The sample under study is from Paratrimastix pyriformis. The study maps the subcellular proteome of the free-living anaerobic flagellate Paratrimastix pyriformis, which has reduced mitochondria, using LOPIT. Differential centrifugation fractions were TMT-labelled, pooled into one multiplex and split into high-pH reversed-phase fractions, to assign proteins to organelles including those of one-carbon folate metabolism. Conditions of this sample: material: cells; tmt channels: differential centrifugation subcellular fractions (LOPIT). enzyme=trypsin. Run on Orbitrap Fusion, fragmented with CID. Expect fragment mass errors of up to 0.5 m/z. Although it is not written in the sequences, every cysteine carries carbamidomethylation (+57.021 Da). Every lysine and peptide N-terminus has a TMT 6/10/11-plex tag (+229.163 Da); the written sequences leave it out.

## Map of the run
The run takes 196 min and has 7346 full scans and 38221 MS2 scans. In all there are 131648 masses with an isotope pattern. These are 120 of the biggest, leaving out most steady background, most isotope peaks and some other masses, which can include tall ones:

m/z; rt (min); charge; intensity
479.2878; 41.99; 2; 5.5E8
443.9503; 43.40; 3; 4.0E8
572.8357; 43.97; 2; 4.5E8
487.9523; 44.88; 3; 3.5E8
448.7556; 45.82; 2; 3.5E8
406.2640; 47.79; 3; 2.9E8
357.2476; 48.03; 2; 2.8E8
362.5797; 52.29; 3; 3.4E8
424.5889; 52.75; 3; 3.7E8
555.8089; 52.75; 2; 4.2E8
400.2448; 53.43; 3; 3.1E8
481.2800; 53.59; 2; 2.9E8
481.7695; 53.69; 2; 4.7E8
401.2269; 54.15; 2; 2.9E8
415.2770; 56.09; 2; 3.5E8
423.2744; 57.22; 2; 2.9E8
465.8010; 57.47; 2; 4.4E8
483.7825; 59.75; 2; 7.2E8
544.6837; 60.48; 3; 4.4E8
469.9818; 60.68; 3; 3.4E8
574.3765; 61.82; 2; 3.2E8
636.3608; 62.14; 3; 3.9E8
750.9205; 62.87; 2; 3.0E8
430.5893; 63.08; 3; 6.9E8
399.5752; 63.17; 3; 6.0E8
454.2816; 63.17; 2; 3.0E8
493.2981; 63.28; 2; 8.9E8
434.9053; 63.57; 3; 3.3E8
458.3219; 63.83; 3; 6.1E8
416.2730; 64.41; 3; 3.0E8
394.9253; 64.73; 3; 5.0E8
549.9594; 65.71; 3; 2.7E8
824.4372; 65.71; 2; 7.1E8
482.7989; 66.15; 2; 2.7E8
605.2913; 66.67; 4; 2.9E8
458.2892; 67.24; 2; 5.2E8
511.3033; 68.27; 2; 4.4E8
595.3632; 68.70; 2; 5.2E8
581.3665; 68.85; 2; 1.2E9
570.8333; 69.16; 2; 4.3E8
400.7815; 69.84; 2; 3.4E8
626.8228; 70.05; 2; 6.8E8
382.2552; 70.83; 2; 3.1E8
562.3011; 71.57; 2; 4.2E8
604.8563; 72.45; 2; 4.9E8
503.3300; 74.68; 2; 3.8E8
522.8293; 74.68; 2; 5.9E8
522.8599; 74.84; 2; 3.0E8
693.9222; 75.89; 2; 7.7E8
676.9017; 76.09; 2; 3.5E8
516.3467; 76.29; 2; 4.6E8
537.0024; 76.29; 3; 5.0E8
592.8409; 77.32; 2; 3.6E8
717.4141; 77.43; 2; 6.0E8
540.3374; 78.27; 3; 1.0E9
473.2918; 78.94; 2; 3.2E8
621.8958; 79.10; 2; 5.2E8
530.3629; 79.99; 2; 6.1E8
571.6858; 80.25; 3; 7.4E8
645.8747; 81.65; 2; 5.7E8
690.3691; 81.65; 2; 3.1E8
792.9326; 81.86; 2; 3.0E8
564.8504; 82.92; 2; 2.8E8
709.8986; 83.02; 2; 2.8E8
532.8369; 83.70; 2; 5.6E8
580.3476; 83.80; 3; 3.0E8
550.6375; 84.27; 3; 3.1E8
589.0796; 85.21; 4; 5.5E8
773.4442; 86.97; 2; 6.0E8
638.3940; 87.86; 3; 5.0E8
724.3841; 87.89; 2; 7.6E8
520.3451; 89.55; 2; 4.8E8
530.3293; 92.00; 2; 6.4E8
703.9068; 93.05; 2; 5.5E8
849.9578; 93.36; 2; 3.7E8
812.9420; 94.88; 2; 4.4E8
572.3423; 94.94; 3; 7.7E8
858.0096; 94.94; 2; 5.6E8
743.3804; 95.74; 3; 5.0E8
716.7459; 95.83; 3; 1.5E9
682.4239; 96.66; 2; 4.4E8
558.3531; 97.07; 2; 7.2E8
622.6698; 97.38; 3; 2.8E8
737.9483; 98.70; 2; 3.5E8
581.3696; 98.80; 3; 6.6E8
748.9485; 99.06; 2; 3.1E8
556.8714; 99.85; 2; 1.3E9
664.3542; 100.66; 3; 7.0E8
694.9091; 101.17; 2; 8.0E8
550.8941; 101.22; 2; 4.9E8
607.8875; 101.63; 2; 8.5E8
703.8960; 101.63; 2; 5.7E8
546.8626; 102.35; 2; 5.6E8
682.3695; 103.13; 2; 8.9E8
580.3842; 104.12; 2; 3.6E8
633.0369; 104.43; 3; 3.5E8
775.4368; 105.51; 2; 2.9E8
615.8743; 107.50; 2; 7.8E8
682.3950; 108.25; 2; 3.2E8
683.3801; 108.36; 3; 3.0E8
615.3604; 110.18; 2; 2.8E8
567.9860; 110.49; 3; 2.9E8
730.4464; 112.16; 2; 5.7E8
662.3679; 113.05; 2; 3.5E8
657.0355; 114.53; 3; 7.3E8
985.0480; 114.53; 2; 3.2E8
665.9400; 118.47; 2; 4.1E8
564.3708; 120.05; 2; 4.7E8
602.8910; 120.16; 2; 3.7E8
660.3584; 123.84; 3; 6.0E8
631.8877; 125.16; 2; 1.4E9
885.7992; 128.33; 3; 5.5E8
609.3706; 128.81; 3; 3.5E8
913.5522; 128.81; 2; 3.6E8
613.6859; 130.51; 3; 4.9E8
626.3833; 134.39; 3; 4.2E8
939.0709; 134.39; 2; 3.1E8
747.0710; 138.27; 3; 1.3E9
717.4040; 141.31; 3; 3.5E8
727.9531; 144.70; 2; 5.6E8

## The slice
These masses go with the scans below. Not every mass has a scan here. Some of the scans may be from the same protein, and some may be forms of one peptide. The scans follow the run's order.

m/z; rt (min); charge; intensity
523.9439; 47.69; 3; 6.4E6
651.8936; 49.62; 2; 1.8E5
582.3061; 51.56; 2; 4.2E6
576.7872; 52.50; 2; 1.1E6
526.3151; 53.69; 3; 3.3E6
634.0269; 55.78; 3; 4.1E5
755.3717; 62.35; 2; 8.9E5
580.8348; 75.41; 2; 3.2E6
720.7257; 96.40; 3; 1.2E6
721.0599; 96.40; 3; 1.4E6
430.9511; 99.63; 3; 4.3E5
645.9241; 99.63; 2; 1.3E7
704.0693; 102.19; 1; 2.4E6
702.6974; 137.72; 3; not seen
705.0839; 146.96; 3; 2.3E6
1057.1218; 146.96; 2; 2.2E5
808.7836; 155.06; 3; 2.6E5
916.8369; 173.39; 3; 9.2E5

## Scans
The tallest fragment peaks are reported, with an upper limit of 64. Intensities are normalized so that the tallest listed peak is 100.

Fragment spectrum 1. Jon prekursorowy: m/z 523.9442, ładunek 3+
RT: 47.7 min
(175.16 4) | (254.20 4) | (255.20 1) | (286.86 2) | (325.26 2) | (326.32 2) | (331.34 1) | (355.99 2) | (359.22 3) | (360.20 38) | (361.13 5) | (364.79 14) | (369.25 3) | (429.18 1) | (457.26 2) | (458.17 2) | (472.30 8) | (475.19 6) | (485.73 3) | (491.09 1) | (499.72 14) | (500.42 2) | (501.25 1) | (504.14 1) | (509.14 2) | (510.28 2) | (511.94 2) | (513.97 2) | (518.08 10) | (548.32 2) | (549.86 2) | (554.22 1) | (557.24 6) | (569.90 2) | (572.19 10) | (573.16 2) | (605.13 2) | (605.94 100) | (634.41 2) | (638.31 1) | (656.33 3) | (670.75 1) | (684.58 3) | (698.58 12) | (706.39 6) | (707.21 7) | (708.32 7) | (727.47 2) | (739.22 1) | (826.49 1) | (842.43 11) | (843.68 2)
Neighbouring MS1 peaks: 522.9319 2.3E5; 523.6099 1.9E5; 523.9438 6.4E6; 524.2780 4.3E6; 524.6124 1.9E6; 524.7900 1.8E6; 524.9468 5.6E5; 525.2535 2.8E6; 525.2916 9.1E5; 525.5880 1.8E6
Peak identities: 175.16 y(1) +R, 360.20 y(3) +GQ, 475.19 y(4) +N(+0.98), 572.19 y(5) +P, 364.79 y(6)^2 +R, 549.86 y(10)^2, 359.22 b(1) +E, 472.30 b(2) +L, 656.33 b(4) +PS, 727.47 b(5) +A, 842.43 b(6) +D, 499.72 b(7)^2 +R, 548.32 b(8)^2 +P, 605.94 b(9)^2 +N(+0.98), 634.41 b(10)^2 +G, 698.58 b(11)^2 +Q, 518.08 precursor-H2O^3, 361.13 y(3) iso1, 573.16 y(5) iso1
Match: ELPSADRPN(+0.98)GQR (likely, 75%) / ELPSADRPNGQ(+0.98)R (unlikely, 15%)
From: Vesicle transport v-snare protein (PAPYR_6499, A0ABQ8UFC2)

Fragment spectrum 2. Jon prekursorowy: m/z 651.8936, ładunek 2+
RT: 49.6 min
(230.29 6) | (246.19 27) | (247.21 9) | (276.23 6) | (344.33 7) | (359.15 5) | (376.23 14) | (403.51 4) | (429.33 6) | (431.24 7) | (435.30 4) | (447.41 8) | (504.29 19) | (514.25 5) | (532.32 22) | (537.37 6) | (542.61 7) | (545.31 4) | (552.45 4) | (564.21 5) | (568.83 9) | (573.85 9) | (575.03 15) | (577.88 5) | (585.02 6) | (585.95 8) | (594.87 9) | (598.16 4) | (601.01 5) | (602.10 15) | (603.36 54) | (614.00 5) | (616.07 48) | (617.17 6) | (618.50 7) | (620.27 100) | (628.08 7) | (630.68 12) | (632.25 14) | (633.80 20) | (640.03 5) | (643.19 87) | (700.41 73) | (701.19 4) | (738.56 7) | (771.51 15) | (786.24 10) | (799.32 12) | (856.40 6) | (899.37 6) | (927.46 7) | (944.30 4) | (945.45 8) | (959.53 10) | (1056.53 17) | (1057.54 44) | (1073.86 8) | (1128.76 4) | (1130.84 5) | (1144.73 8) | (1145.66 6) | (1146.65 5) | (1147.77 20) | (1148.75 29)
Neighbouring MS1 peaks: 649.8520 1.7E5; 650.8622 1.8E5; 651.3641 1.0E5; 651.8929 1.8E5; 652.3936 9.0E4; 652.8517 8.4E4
Peak identities: 376.23 y(1) +K, 447.41 y(2) +A, 603.36 y(4) +VG, 700.41 y(5) +P, 771.51 y(6) +A, 959.53 y(8) +ST, 431.24 b(2) +NS, 532.32 b(3) +T, 799.32 b(6) +APV, 856.40 b(7) +G, 927.46 b(8) +A, 359.15 y(1)-NH3, 429.33 y(2)-H2O, 514.25 b(3)-H2O, 504.29 y(3) or a(3), 643.19 precursor-H2O^2
Match: NSTAPVGAK (confident, 99%)
From: Sde2 N-terminal ubiquitin domain-containing protein (PAPYR_97, A0ABQ8UZV0)

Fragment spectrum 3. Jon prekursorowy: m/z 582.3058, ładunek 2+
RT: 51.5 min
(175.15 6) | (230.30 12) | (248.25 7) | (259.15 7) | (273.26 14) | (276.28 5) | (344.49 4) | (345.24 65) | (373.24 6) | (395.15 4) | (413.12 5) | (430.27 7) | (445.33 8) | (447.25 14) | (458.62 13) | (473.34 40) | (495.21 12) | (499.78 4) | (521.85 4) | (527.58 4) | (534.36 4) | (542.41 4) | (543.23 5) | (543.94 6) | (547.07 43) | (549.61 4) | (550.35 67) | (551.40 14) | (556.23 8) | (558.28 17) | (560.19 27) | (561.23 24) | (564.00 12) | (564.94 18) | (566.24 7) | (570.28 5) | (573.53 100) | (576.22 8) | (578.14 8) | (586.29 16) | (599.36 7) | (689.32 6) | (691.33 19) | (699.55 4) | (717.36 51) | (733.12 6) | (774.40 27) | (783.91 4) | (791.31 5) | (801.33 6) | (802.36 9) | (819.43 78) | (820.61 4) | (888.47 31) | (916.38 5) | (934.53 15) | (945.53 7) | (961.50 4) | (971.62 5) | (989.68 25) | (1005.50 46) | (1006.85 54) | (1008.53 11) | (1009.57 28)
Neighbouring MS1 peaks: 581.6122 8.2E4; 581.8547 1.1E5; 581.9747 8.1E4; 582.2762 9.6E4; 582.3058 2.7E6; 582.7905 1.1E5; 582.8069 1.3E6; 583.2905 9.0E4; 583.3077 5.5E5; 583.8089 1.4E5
Peak identities: 175.15 y(1) +R, 276.28 y(2) +T, 447.25 y(4) +GN, 578.14 y(5) +M, 691.33 y(6) +L, 819.43 y(7) +Q, 345.24 b(1) +D, 473.34 b(2) +Q, 586.29 b(3) +L, 717.36 b(4) +M, 774.40 b(5) +G, 888.47 b(6) +N, 259.15 y(2)-NH3, 373.24 y(3)-NH3, 430.27 y(4)-NH3, 560.19 y(5)-H2O, 801.33 y(7)-H2O, 802.36 y(7)-NH3, 971.62 b(7)-H2O, 445.33 a(2), 558.28 a(3), 961.50 a(7), 573.53 precursor-H2O^2, 820.61 y(7) iso1
Match: DQLMGNTR (confident, 99%)
From: Vesicle transport v-snare protein (PAPYR_6499, A0ABQ8UFC2)

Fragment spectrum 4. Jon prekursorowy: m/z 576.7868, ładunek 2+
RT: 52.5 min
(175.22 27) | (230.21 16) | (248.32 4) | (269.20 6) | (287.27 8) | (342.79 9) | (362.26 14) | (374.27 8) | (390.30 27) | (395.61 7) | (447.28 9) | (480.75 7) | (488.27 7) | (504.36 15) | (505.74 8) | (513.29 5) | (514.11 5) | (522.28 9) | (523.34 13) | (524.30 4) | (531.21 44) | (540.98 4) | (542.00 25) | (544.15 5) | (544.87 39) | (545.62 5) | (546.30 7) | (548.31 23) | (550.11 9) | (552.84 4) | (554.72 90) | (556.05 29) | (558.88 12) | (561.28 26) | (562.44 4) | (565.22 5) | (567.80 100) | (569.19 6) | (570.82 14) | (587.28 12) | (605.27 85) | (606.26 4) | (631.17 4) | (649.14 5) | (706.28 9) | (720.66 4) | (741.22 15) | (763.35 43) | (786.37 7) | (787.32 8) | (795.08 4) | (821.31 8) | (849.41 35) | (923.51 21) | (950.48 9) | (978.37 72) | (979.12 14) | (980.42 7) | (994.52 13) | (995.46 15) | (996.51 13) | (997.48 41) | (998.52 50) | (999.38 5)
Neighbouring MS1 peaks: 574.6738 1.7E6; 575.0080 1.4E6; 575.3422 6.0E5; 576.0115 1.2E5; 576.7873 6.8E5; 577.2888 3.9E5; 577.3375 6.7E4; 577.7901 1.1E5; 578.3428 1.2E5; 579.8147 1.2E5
Peak identities: 175.22 y(1) +R, 548.31 y(4) +PFE, 706.28 y(6) +GT, 763.35 y(7) +G, 390.30 b(1) +C, 447.28 b(2) +G, 504.36 b(3) +G, 605.27 b(4) +T, 849.41 b(6) +PF, 978.37 b(7) +E, 287.27 y(2)-NH3, 587.28 b(4)-H2O, 362.26 a(1), 950.48 a(7), 567.80 precursor-H2O^2, 606.26 b(4) iso1
Match: CGGTPFER (confident, 99%)
From: Sde2 N-terminal ubiquitin domain-containing protein (PAPYR_97, A0ABQ8UZV0)

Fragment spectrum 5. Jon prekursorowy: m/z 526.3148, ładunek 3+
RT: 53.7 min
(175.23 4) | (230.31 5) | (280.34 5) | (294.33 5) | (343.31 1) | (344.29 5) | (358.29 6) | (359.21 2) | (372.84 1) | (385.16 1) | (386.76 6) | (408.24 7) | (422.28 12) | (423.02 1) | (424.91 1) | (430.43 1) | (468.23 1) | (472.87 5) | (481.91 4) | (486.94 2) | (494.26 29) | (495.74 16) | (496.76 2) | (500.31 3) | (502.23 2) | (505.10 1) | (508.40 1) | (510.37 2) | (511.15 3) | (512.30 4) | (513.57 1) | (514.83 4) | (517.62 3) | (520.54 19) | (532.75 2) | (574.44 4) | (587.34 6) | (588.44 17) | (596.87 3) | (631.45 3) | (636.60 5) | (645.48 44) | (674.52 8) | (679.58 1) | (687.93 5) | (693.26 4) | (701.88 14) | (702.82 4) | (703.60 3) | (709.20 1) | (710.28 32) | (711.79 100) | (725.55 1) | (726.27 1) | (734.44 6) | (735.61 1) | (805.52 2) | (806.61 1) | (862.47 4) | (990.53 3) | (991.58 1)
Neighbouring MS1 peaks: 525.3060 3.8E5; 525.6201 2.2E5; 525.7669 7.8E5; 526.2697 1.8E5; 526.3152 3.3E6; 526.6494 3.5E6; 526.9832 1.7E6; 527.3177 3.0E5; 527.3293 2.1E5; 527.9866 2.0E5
Peak identities: 175.23 y(1) +R, 734.44 y(6), 862.47 y(8) +GA, 358.29 b(2)^2 +KQ, 386.76 b(3)^2 +G, 422.28 b(4)^2 +A, 588.44 b(7)^2 +FGQ, 645.48 b(8)^2 +N, 701.88 b(9)^2 +L, 512.30 y(4)-H2O, 495.74 y(9)^2 or b(5)^2, 520.54 precursor-H2O^3, 735.61 y(6) iso1
Match: KQGAFGQNLR (confident, 99%)
From: Sde2 N-terminal ubiquitin domain-containing protein (PAPYR_97, A0ABQ8UZV0)

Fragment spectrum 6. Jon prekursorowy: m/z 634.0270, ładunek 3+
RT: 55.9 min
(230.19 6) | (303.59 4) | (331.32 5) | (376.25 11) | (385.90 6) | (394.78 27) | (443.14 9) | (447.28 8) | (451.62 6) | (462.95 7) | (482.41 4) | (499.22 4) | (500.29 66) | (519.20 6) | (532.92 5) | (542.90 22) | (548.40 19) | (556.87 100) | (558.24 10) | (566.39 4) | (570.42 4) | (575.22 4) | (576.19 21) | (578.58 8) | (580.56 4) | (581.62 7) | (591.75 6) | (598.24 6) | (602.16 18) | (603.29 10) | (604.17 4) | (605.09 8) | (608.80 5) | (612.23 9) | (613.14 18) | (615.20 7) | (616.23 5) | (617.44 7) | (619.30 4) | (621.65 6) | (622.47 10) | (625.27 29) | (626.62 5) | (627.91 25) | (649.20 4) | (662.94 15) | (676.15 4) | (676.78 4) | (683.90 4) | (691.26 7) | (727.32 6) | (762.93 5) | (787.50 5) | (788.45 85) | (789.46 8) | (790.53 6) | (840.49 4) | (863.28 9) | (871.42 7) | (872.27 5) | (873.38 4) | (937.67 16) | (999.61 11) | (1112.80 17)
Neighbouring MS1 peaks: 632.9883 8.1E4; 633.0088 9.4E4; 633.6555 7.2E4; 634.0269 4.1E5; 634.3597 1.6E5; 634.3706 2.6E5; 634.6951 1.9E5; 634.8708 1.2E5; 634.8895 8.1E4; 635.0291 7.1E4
Peak identities: 376.25 y(1) +K, 447.28 y(2) +A, 788.45 y(5) +PDE, 394.78 y(5)^2, 443.14 b(7)^2, 999.61 b(8) +N, 500.29 b(8)^2, 556.87 b(9)^2 +L, 662.94 b(11)^2 +PD, 727.32 b(12)^2 +E, 762.93 b(13)^2 +A, 789.46 y(5) iso1
Match: RTNAAAANLPDEAK (confident, 99%)
From: Vesicle transport v-snare protein (PAPYR_6499, A0ABQ8UFC2)

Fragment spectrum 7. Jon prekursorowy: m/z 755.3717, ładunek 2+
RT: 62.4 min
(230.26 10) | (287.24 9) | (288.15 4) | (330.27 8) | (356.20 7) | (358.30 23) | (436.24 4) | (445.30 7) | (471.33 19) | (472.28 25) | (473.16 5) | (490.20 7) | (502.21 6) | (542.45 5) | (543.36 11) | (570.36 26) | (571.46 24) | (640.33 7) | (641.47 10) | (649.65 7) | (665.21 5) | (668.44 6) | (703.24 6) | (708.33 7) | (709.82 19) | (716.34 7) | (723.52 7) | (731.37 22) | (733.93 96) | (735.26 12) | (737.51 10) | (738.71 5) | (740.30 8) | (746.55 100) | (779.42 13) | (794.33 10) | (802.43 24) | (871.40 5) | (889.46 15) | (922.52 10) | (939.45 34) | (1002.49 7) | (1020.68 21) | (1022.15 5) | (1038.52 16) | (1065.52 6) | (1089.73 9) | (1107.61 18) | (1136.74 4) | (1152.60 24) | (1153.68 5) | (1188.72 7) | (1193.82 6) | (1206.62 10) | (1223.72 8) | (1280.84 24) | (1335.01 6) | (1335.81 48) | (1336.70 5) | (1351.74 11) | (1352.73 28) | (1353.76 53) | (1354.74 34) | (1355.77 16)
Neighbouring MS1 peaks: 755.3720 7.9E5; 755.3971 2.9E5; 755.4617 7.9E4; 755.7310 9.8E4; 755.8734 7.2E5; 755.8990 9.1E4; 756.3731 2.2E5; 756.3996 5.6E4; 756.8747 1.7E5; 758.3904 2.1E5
Peak identities: 490.20 y(4), 708.33 y(6) +SM, 779.42 y(7) +A, 939.45 y(8) +C, 1038.52 y(9) +V, 1152.60 y(10) +N, 1223.72 y(11) +A, 287.24 b(1) +G, 358.30 b(2) +A, 472.28 b(3) +N, 731.37 b(5) +VC, 802.43 b(6) +A, 889.46 b(7) +S, 1020.68 b(8) +M, 1107.61 b(9) +S, 1206.62 b(10) +V, 1335.81 b(11) +E, 922.52 y(8)-NH3, 871.40 b(7)-H2O, 1002.49 b(8)-H2O, 1188.72 b(10)-H2O, 330.27 a(2), 543.36 a(4), 746.55 precursor-H2O^2, 473.16 b(3) iso1, 1153.68 y(10) iso1, 1336.70 b(11) iso1
Match: GANVCASMSVER (confident, 99%)
From: Ribokinase (PAPYR_3661, A0ABQ8URC1)

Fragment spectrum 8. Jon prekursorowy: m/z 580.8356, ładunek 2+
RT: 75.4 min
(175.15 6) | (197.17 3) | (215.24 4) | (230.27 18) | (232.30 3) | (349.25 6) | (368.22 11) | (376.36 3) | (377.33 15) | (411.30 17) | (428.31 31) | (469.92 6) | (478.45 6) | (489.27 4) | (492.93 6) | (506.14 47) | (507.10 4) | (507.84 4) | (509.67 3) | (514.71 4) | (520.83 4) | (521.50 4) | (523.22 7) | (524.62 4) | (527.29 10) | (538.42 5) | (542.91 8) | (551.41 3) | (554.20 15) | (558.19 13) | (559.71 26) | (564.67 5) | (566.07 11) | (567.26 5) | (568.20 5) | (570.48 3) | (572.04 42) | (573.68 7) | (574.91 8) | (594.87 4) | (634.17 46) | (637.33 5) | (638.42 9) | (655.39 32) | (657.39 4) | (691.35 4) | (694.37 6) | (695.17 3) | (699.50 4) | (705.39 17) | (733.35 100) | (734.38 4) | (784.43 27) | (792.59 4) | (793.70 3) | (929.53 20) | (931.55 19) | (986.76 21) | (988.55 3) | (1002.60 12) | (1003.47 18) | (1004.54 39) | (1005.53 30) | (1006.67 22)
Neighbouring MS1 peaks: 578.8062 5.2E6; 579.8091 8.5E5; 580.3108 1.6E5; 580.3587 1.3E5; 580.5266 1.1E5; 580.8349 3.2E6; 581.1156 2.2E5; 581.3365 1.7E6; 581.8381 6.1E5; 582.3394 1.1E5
Peak identities: 175.15 y(1) +R, 232.30 y(2) +G, 428.31 y(4) +PV, 527.29 y(5) +V, 655.39 y(6) +Q, 784.43 y(7) +E, 377.33 b(1) +F, 506.14 b(2) +E, 634.17 b(3) +Q, 733.35 b(4) +V, 929.53 b(6) +PV, 986.76 b(7) +G, 411.30 y(4)-NH3, 637.33 y(6)-H2O, 638.42 y(6)-NH3, 349.25 a(1), 705.39 a(4), 572.04 precursor-H2O^2, 507.10 b(2) iso1, 734.38 b(4) iso1
Match: FEQVPVGR (confident, 99%)
From: Ribokinase (PAPYR_3661, A0ABQ8URC1)

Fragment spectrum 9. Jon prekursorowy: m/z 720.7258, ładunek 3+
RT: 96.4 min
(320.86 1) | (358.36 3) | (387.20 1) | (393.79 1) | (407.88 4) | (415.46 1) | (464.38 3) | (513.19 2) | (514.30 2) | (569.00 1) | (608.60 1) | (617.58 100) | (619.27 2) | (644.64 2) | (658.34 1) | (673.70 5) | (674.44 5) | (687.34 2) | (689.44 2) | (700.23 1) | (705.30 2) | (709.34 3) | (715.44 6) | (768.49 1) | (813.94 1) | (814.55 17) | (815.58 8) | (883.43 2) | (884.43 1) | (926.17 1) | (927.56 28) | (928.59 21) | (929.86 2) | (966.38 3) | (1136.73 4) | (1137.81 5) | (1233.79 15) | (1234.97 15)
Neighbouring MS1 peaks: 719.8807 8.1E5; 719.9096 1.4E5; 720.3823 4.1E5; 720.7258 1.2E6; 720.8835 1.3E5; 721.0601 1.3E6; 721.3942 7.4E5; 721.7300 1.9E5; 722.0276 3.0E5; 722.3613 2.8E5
Peak identities: 1136.73 y(10), 1233.79 y(11) +P, 617.58 y(11)^2, 358.36 b(2) +AG, 514.30 b(4) +GV, 715.44 b(7) +SGG, 814.55 b(8) +V, 407.88 b(8)^2, 927.56 b(9) +L, 464.38 b(9)^2, 815.58 b(8) iso1, 928.59 b(9) iso1
Match: AGGVSGGVLPPGVDEHDVLR (confident, 99%)
From: Uncharacterized protein (PAPYR_5988, A0ABQ8UGC8)

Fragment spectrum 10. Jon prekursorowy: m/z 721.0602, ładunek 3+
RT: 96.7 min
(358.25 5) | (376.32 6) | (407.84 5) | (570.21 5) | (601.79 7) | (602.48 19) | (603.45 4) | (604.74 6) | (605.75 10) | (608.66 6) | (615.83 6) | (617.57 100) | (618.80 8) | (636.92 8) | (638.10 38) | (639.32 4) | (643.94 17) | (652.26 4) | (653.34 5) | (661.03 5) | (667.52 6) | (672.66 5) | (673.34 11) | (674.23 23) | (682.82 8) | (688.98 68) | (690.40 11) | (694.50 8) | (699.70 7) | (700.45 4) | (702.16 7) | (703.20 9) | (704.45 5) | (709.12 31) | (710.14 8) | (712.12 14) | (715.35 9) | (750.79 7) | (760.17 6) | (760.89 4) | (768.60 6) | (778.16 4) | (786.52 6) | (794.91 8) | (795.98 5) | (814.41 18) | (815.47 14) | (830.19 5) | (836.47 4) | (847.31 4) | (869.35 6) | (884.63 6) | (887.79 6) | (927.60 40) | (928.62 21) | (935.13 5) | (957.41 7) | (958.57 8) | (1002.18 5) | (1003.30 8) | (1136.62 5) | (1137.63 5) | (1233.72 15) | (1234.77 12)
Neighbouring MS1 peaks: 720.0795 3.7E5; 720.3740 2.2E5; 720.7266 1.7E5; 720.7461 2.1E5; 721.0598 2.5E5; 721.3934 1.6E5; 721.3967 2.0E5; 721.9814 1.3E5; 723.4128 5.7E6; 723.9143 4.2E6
Peak identities: 768.60 y(6), 1136.62 y(10), 1233.72 y(11) +P, 617.57 y(11)^2, 674.23 y(12)^2 +L, 358.25 b(2) +AG, 715.35 b(7), 814.41 b(8) +V, 927.60 b(9) +L, 830.19 b(16)^2, 928.62 b(9) iso1, 1234.77 y(11) iso1
Match: AGGVSGGVLPPGVDEHDVLR at M+1 (confident, 99%)
From: Uncharacterized protein (PAPYR_5988, A0ABQ8UGC8)

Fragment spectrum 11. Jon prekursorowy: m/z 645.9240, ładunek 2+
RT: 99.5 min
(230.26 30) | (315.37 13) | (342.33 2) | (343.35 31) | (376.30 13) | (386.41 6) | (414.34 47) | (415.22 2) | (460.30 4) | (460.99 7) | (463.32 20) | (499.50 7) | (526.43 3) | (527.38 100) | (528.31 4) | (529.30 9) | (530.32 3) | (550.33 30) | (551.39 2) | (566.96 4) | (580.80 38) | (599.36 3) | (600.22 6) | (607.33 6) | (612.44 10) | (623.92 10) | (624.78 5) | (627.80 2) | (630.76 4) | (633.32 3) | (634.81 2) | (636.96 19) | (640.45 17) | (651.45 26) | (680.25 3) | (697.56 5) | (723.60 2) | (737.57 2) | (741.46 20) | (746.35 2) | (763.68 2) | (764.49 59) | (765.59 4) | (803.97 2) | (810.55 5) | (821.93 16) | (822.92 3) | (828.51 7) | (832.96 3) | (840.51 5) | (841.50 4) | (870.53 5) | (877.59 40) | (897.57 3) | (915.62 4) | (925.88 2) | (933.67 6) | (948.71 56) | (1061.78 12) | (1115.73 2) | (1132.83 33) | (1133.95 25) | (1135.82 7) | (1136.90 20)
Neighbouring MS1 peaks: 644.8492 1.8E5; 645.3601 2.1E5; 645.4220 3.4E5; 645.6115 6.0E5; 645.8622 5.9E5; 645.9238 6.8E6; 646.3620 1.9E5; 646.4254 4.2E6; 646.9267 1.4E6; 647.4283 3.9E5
Peak identities: 376.30 y(1) +K, 463.32 y(2) +S, 550.33 y(3) +S, 651.45 y(4) +T, 764.49 y(5) +I, 877.59 y(6) +L, 948.71 y(7) +A, 343.35 b(1) +L, 414.34 b(2) +A, 527.38 b(3) +L, 640.45 b(4) +I, 741.46 b(5) +T, 828.51 b(6) +S, 915.62 b(7) +S, 633.32 y(4)-H2O, 723.60 b(5)-H2O, 810.55 b(6)-H2O, 897.57 b(7)-H2O, 315.37 a(1), 386.41 a(2), 499.50 a(3), 612.44 a(4), 636.96 precursor-H2O^2, 415.22 b(2) iso1, 528.31 b(3) iso1, 551.39 y(3) iso1, 765.59 y(5) iso1
Match: LALITSSK (confident, 99%)
From: Vesicle transport v-snare protein (PAPYR_6499, A0ABQ8UFC2)

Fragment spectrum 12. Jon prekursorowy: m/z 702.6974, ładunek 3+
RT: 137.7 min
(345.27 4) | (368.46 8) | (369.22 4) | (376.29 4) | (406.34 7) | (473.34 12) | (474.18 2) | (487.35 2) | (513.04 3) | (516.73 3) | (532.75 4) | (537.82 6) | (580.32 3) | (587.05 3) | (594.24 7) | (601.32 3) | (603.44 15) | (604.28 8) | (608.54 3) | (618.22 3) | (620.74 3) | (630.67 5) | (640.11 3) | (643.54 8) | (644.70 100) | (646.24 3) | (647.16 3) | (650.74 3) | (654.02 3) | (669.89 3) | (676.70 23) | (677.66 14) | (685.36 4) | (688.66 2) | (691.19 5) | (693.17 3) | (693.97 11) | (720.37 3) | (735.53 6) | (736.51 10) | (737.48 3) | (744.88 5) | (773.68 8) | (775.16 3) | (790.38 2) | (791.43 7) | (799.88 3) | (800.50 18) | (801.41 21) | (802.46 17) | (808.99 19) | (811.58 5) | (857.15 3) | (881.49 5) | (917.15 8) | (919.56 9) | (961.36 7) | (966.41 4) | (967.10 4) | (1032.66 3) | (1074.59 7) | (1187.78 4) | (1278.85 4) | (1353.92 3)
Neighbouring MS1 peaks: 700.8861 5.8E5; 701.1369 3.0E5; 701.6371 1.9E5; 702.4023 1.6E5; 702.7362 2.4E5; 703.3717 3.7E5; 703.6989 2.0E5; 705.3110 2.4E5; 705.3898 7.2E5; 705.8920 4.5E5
Peak identities: 345.27 y(3) +AVR, 720.37 y(6) +M(+15.99)DL, 791.43 y(7) +A, 919.56 y(8) +Q, 1032.66 y(9) +I, 961.36 b(7), 1074.59 b(8) +L, 537.82 b(8)^2, 1187.78 b(9) +I, 693.97 b(11)^2 +QA, 881.49 b(14)^2 +M(+15.99)DL, 917.15 b(15)^2 +A, 644.70 b(16)^3 +V
Match: MLDDAGELIQAM(+15.99)DLAVR (probable, 90%)
From: Vesicle transport v-snare protein (PAPYR_6499, A0ABQ8UFC2)

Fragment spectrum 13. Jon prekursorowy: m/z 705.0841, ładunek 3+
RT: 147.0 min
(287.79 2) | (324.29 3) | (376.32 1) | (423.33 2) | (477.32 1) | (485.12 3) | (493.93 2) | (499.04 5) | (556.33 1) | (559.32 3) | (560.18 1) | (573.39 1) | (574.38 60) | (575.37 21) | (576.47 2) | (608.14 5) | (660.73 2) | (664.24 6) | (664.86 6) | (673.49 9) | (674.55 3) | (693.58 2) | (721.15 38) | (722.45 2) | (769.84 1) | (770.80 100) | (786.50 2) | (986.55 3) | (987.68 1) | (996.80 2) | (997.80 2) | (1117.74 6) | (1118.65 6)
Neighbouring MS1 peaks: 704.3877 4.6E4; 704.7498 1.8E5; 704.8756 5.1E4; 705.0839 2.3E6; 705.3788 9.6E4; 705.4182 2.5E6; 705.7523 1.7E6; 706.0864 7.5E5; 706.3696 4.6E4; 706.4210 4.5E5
Peak identities: 574.38 y(3) +PTK, 287.79 y(3)^2, 673.49 y(4) +V, 996.80 y(7) +PIL, 499.04 y(7)^2, 986.55 b(7), 1117.74 b(8) +M, 559.32 b(8)^2, 608.14 b(9)^2 +P, 721.15 b(11)^2 +IL, 770.80 b(12)^2 +V, 575.37 y(3) iso1, 674.55 y(4) iso1, 987.68 b(7) iso1
Match: QLDALSEMPILVPTK (confident, 99%)
From: Sde2 N-terminal ubiquitin domain-containing protein (PAPYR_97, A0ABQ8UZV0)

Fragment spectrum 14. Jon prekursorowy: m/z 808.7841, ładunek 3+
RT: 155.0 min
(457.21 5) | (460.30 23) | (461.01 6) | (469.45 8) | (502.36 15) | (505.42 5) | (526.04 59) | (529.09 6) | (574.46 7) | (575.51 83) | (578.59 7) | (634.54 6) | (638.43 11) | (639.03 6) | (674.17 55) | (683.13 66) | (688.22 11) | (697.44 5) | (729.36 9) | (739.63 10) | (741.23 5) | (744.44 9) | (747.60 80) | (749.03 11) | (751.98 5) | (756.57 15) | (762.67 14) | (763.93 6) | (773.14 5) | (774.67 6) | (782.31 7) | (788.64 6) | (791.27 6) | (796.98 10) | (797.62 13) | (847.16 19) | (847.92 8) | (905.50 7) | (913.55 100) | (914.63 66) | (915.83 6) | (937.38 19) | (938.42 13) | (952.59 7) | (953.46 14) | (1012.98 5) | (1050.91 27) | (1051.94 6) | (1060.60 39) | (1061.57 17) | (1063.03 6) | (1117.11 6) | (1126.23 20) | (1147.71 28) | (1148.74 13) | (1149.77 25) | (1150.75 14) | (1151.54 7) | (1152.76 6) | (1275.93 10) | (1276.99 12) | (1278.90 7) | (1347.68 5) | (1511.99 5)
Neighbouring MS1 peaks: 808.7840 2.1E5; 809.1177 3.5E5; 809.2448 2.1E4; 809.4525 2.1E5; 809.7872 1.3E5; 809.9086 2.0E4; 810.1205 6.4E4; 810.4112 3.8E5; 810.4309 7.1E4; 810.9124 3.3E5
Peak identities: 502.36 y(4), 913.55 y(8), 457.21 y(8)^2, 1060.60 y(9) +F, 1147.71 y(10) +S, 574.46 y(10)^2, 638.43 y(11)^2 +Q, 688.22 y(12)^2 +V, 744.44 y(13)^2 +L, 937.38 b(7), 526.04 b(8)^2 +L, 1149.77 b(9) +V, 575.51 b(9)^2, 683.13 b(11)^2 +QS, 756.57 b(12)^2 +F, 1347.68 b(11)-NH3, 674.17 b(11)-H2O^2, 747.60 b(12)-H2O^2, 914.63 y(8) iso1, 938.42 b(7) iso1, 1061.57 y(9) iso1, 1148.74 y(10) iso1, 1150.75 b(9) iso1
Match: AVESYSALVQSFPNSITLLR (confident, 99%)
From: TmcB/TmcC TPR repeats domain-containing protein (PAPYR_9427, A0ABQ8U8C6)

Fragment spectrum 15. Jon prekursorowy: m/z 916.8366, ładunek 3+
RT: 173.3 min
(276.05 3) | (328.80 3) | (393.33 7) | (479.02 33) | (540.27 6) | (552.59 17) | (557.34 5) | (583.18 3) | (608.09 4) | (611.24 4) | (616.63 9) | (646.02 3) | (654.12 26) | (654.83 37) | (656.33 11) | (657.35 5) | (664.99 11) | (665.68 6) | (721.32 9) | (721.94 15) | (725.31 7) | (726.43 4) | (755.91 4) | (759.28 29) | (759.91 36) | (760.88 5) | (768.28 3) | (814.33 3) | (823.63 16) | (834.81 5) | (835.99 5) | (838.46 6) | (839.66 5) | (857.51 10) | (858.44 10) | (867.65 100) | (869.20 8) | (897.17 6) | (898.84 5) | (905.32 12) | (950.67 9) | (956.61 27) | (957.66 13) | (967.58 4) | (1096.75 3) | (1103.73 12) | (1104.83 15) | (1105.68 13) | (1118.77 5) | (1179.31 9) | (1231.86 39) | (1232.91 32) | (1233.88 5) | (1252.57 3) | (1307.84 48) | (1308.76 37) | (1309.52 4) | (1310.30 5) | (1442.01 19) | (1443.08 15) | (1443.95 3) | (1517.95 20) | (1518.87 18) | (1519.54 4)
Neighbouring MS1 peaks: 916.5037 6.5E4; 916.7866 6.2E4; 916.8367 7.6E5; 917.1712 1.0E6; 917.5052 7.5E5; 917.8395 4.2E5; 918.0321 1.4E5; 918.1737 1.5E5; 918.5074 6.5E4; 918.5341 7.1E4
Peak identities: 393.33 y(3) +FAR, 540.27 y(4) +F, 725.31 y(6) +NA, 838.46 y(7) +L, 967.58 y(8) +E, 1307.84 y(11) +PDQ, 1517.95 y(13) +PI, 759.28 y(13)^2, 823.63 y(14)^2 +Q, 897.17 y(15)^2 +F, 557.34 b(3) +TLL, 857.51 b(6) +VSN, 479.02 b(7)^2 +V, 1103.73 b(8) +F, 552.59 b(8)^2, 1231.86 b(9) +Q, 616.63 b(9)^2, 664.99 b(10)^2 +P, 1442.01 b(11) +I, 721.32 b(11)^2, 1252.57 b(20)^2, 950.67 y(8)-NH3, 726.43 y(6) iso1, 1232.91 b(9) iso1, 1308.76 y(11) iso1, 1443.08 b(11) iso1, 1518.87 y(13) iso1
Match: TLLVSNVFQPIPDQELNAFFAR (confident, 99%)
From: Meiosis protein mei2 (PAPYR_10894, A0ABQ8U8T1)

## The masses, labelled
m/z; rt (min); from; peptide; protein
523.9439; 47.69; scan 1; ELPSADRPN(+0.98)GQR (site uncertain); Vesicle transport v-snare protein (A0ABQ8UFC2)
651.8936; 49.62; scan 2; NSTAPVGAK; Sde2 N-terminal ubiquitin domain-containing protein (A0ABQ8UZV0)
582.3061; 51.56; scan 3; DQLMGNTR; Vesicle transport v-snare protein (A0ABQ8UFC2)
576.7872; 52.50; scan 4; CGGTPFER; Sde2 N-terminal ubiquitin domain-containing protein (A0ABQ8UZV0)
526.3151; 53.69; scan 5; KQGAFGQNLR; Sde2 N-terminal ubiquitin domain-containing protein (A0ABQ8UZV0)
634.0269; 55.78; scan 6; RTNAAAANLPDEAK; Vesicle transport v-snare protein (A0ABQ8UFC2)
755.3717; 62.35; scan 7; GANVCASMSVER; Ribokinase (A0ABQ8URC1)
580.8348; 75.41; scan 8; FEQVPVGR; Ribokinase (A0ABQ8URC1)
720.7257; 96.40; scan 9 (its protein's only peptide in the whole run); AGGVSGGVLPPGVDEHDVLR; Uncharacterized protein (A0ABQ8UGC8) (rests on one peptide)
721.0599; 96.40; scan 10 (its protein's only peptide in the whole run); AGGVSGGVLPPGVDEHDVLR at M+1; Uncharacterized protein (A0ABQ8UGC8) (rests on one peptide)
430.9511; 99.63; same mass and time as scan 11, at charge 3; LALITSSK; Vesicle transport v-snare protein (A0ABQ8UFC2)
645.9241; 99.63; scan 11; LALITSSK; Vesicle transport v-snare protein (A0ABQ8UFC2)
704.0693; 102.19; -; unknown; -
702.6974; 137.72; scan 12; MLDDAGELIQAM(+15.99)DLAVR; Vesicle transport v-snare protein (A0ABQ8UFC2)
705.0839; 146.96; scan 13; QLDALSEMPILVPTK; Sde2 N-terminal ubiquitin domain-containing protein (A0ABQ8UZV0)
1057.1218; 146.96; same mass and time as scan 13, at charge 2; QLDALSEMPILVPTK; Sde2 N-terminal ubiquitin domain-containing protein (A0ABQ8UZV0)
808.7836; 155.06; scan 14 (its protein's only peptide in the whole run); AVESYSALVQSFPNSITLLR; TmcB/TmcC TPR repeats domain-containing protein (A0ABQ8U8C6) (rests on one peptide)
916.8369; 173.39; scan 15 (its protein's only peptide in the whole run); TLLVSNVFQPIPDQELNAFFAR; Meiosis protein mei2 (A0ABQ8U8T1) (rests on one peptide)

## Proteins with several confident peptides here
- Scans 1, 3, 6, 11 and 12: 5 peptides of Vesicle transport v-snare protein (PAPYR_6499, A0ABQ8UFC2). These scans cover residues 33-40, 42-70, 85-98 and 122-129 of its 263 residues.
- Scans 2, 4, 5 and 13: 4 peptides of Sde2 N-terminal ubiquitin domain-containing protein (PAPYR_97, A0ABQ8UZV0). These scans cover residues 79-97, 298-312 and 390-397 of its 444 residues.
- Scans 7 and 8: 2 peptides of Ribokinase (PAPYR_3661, A0ABQ8URC1). These scans cover residues 238-245 and 306-317 of its 339 residues.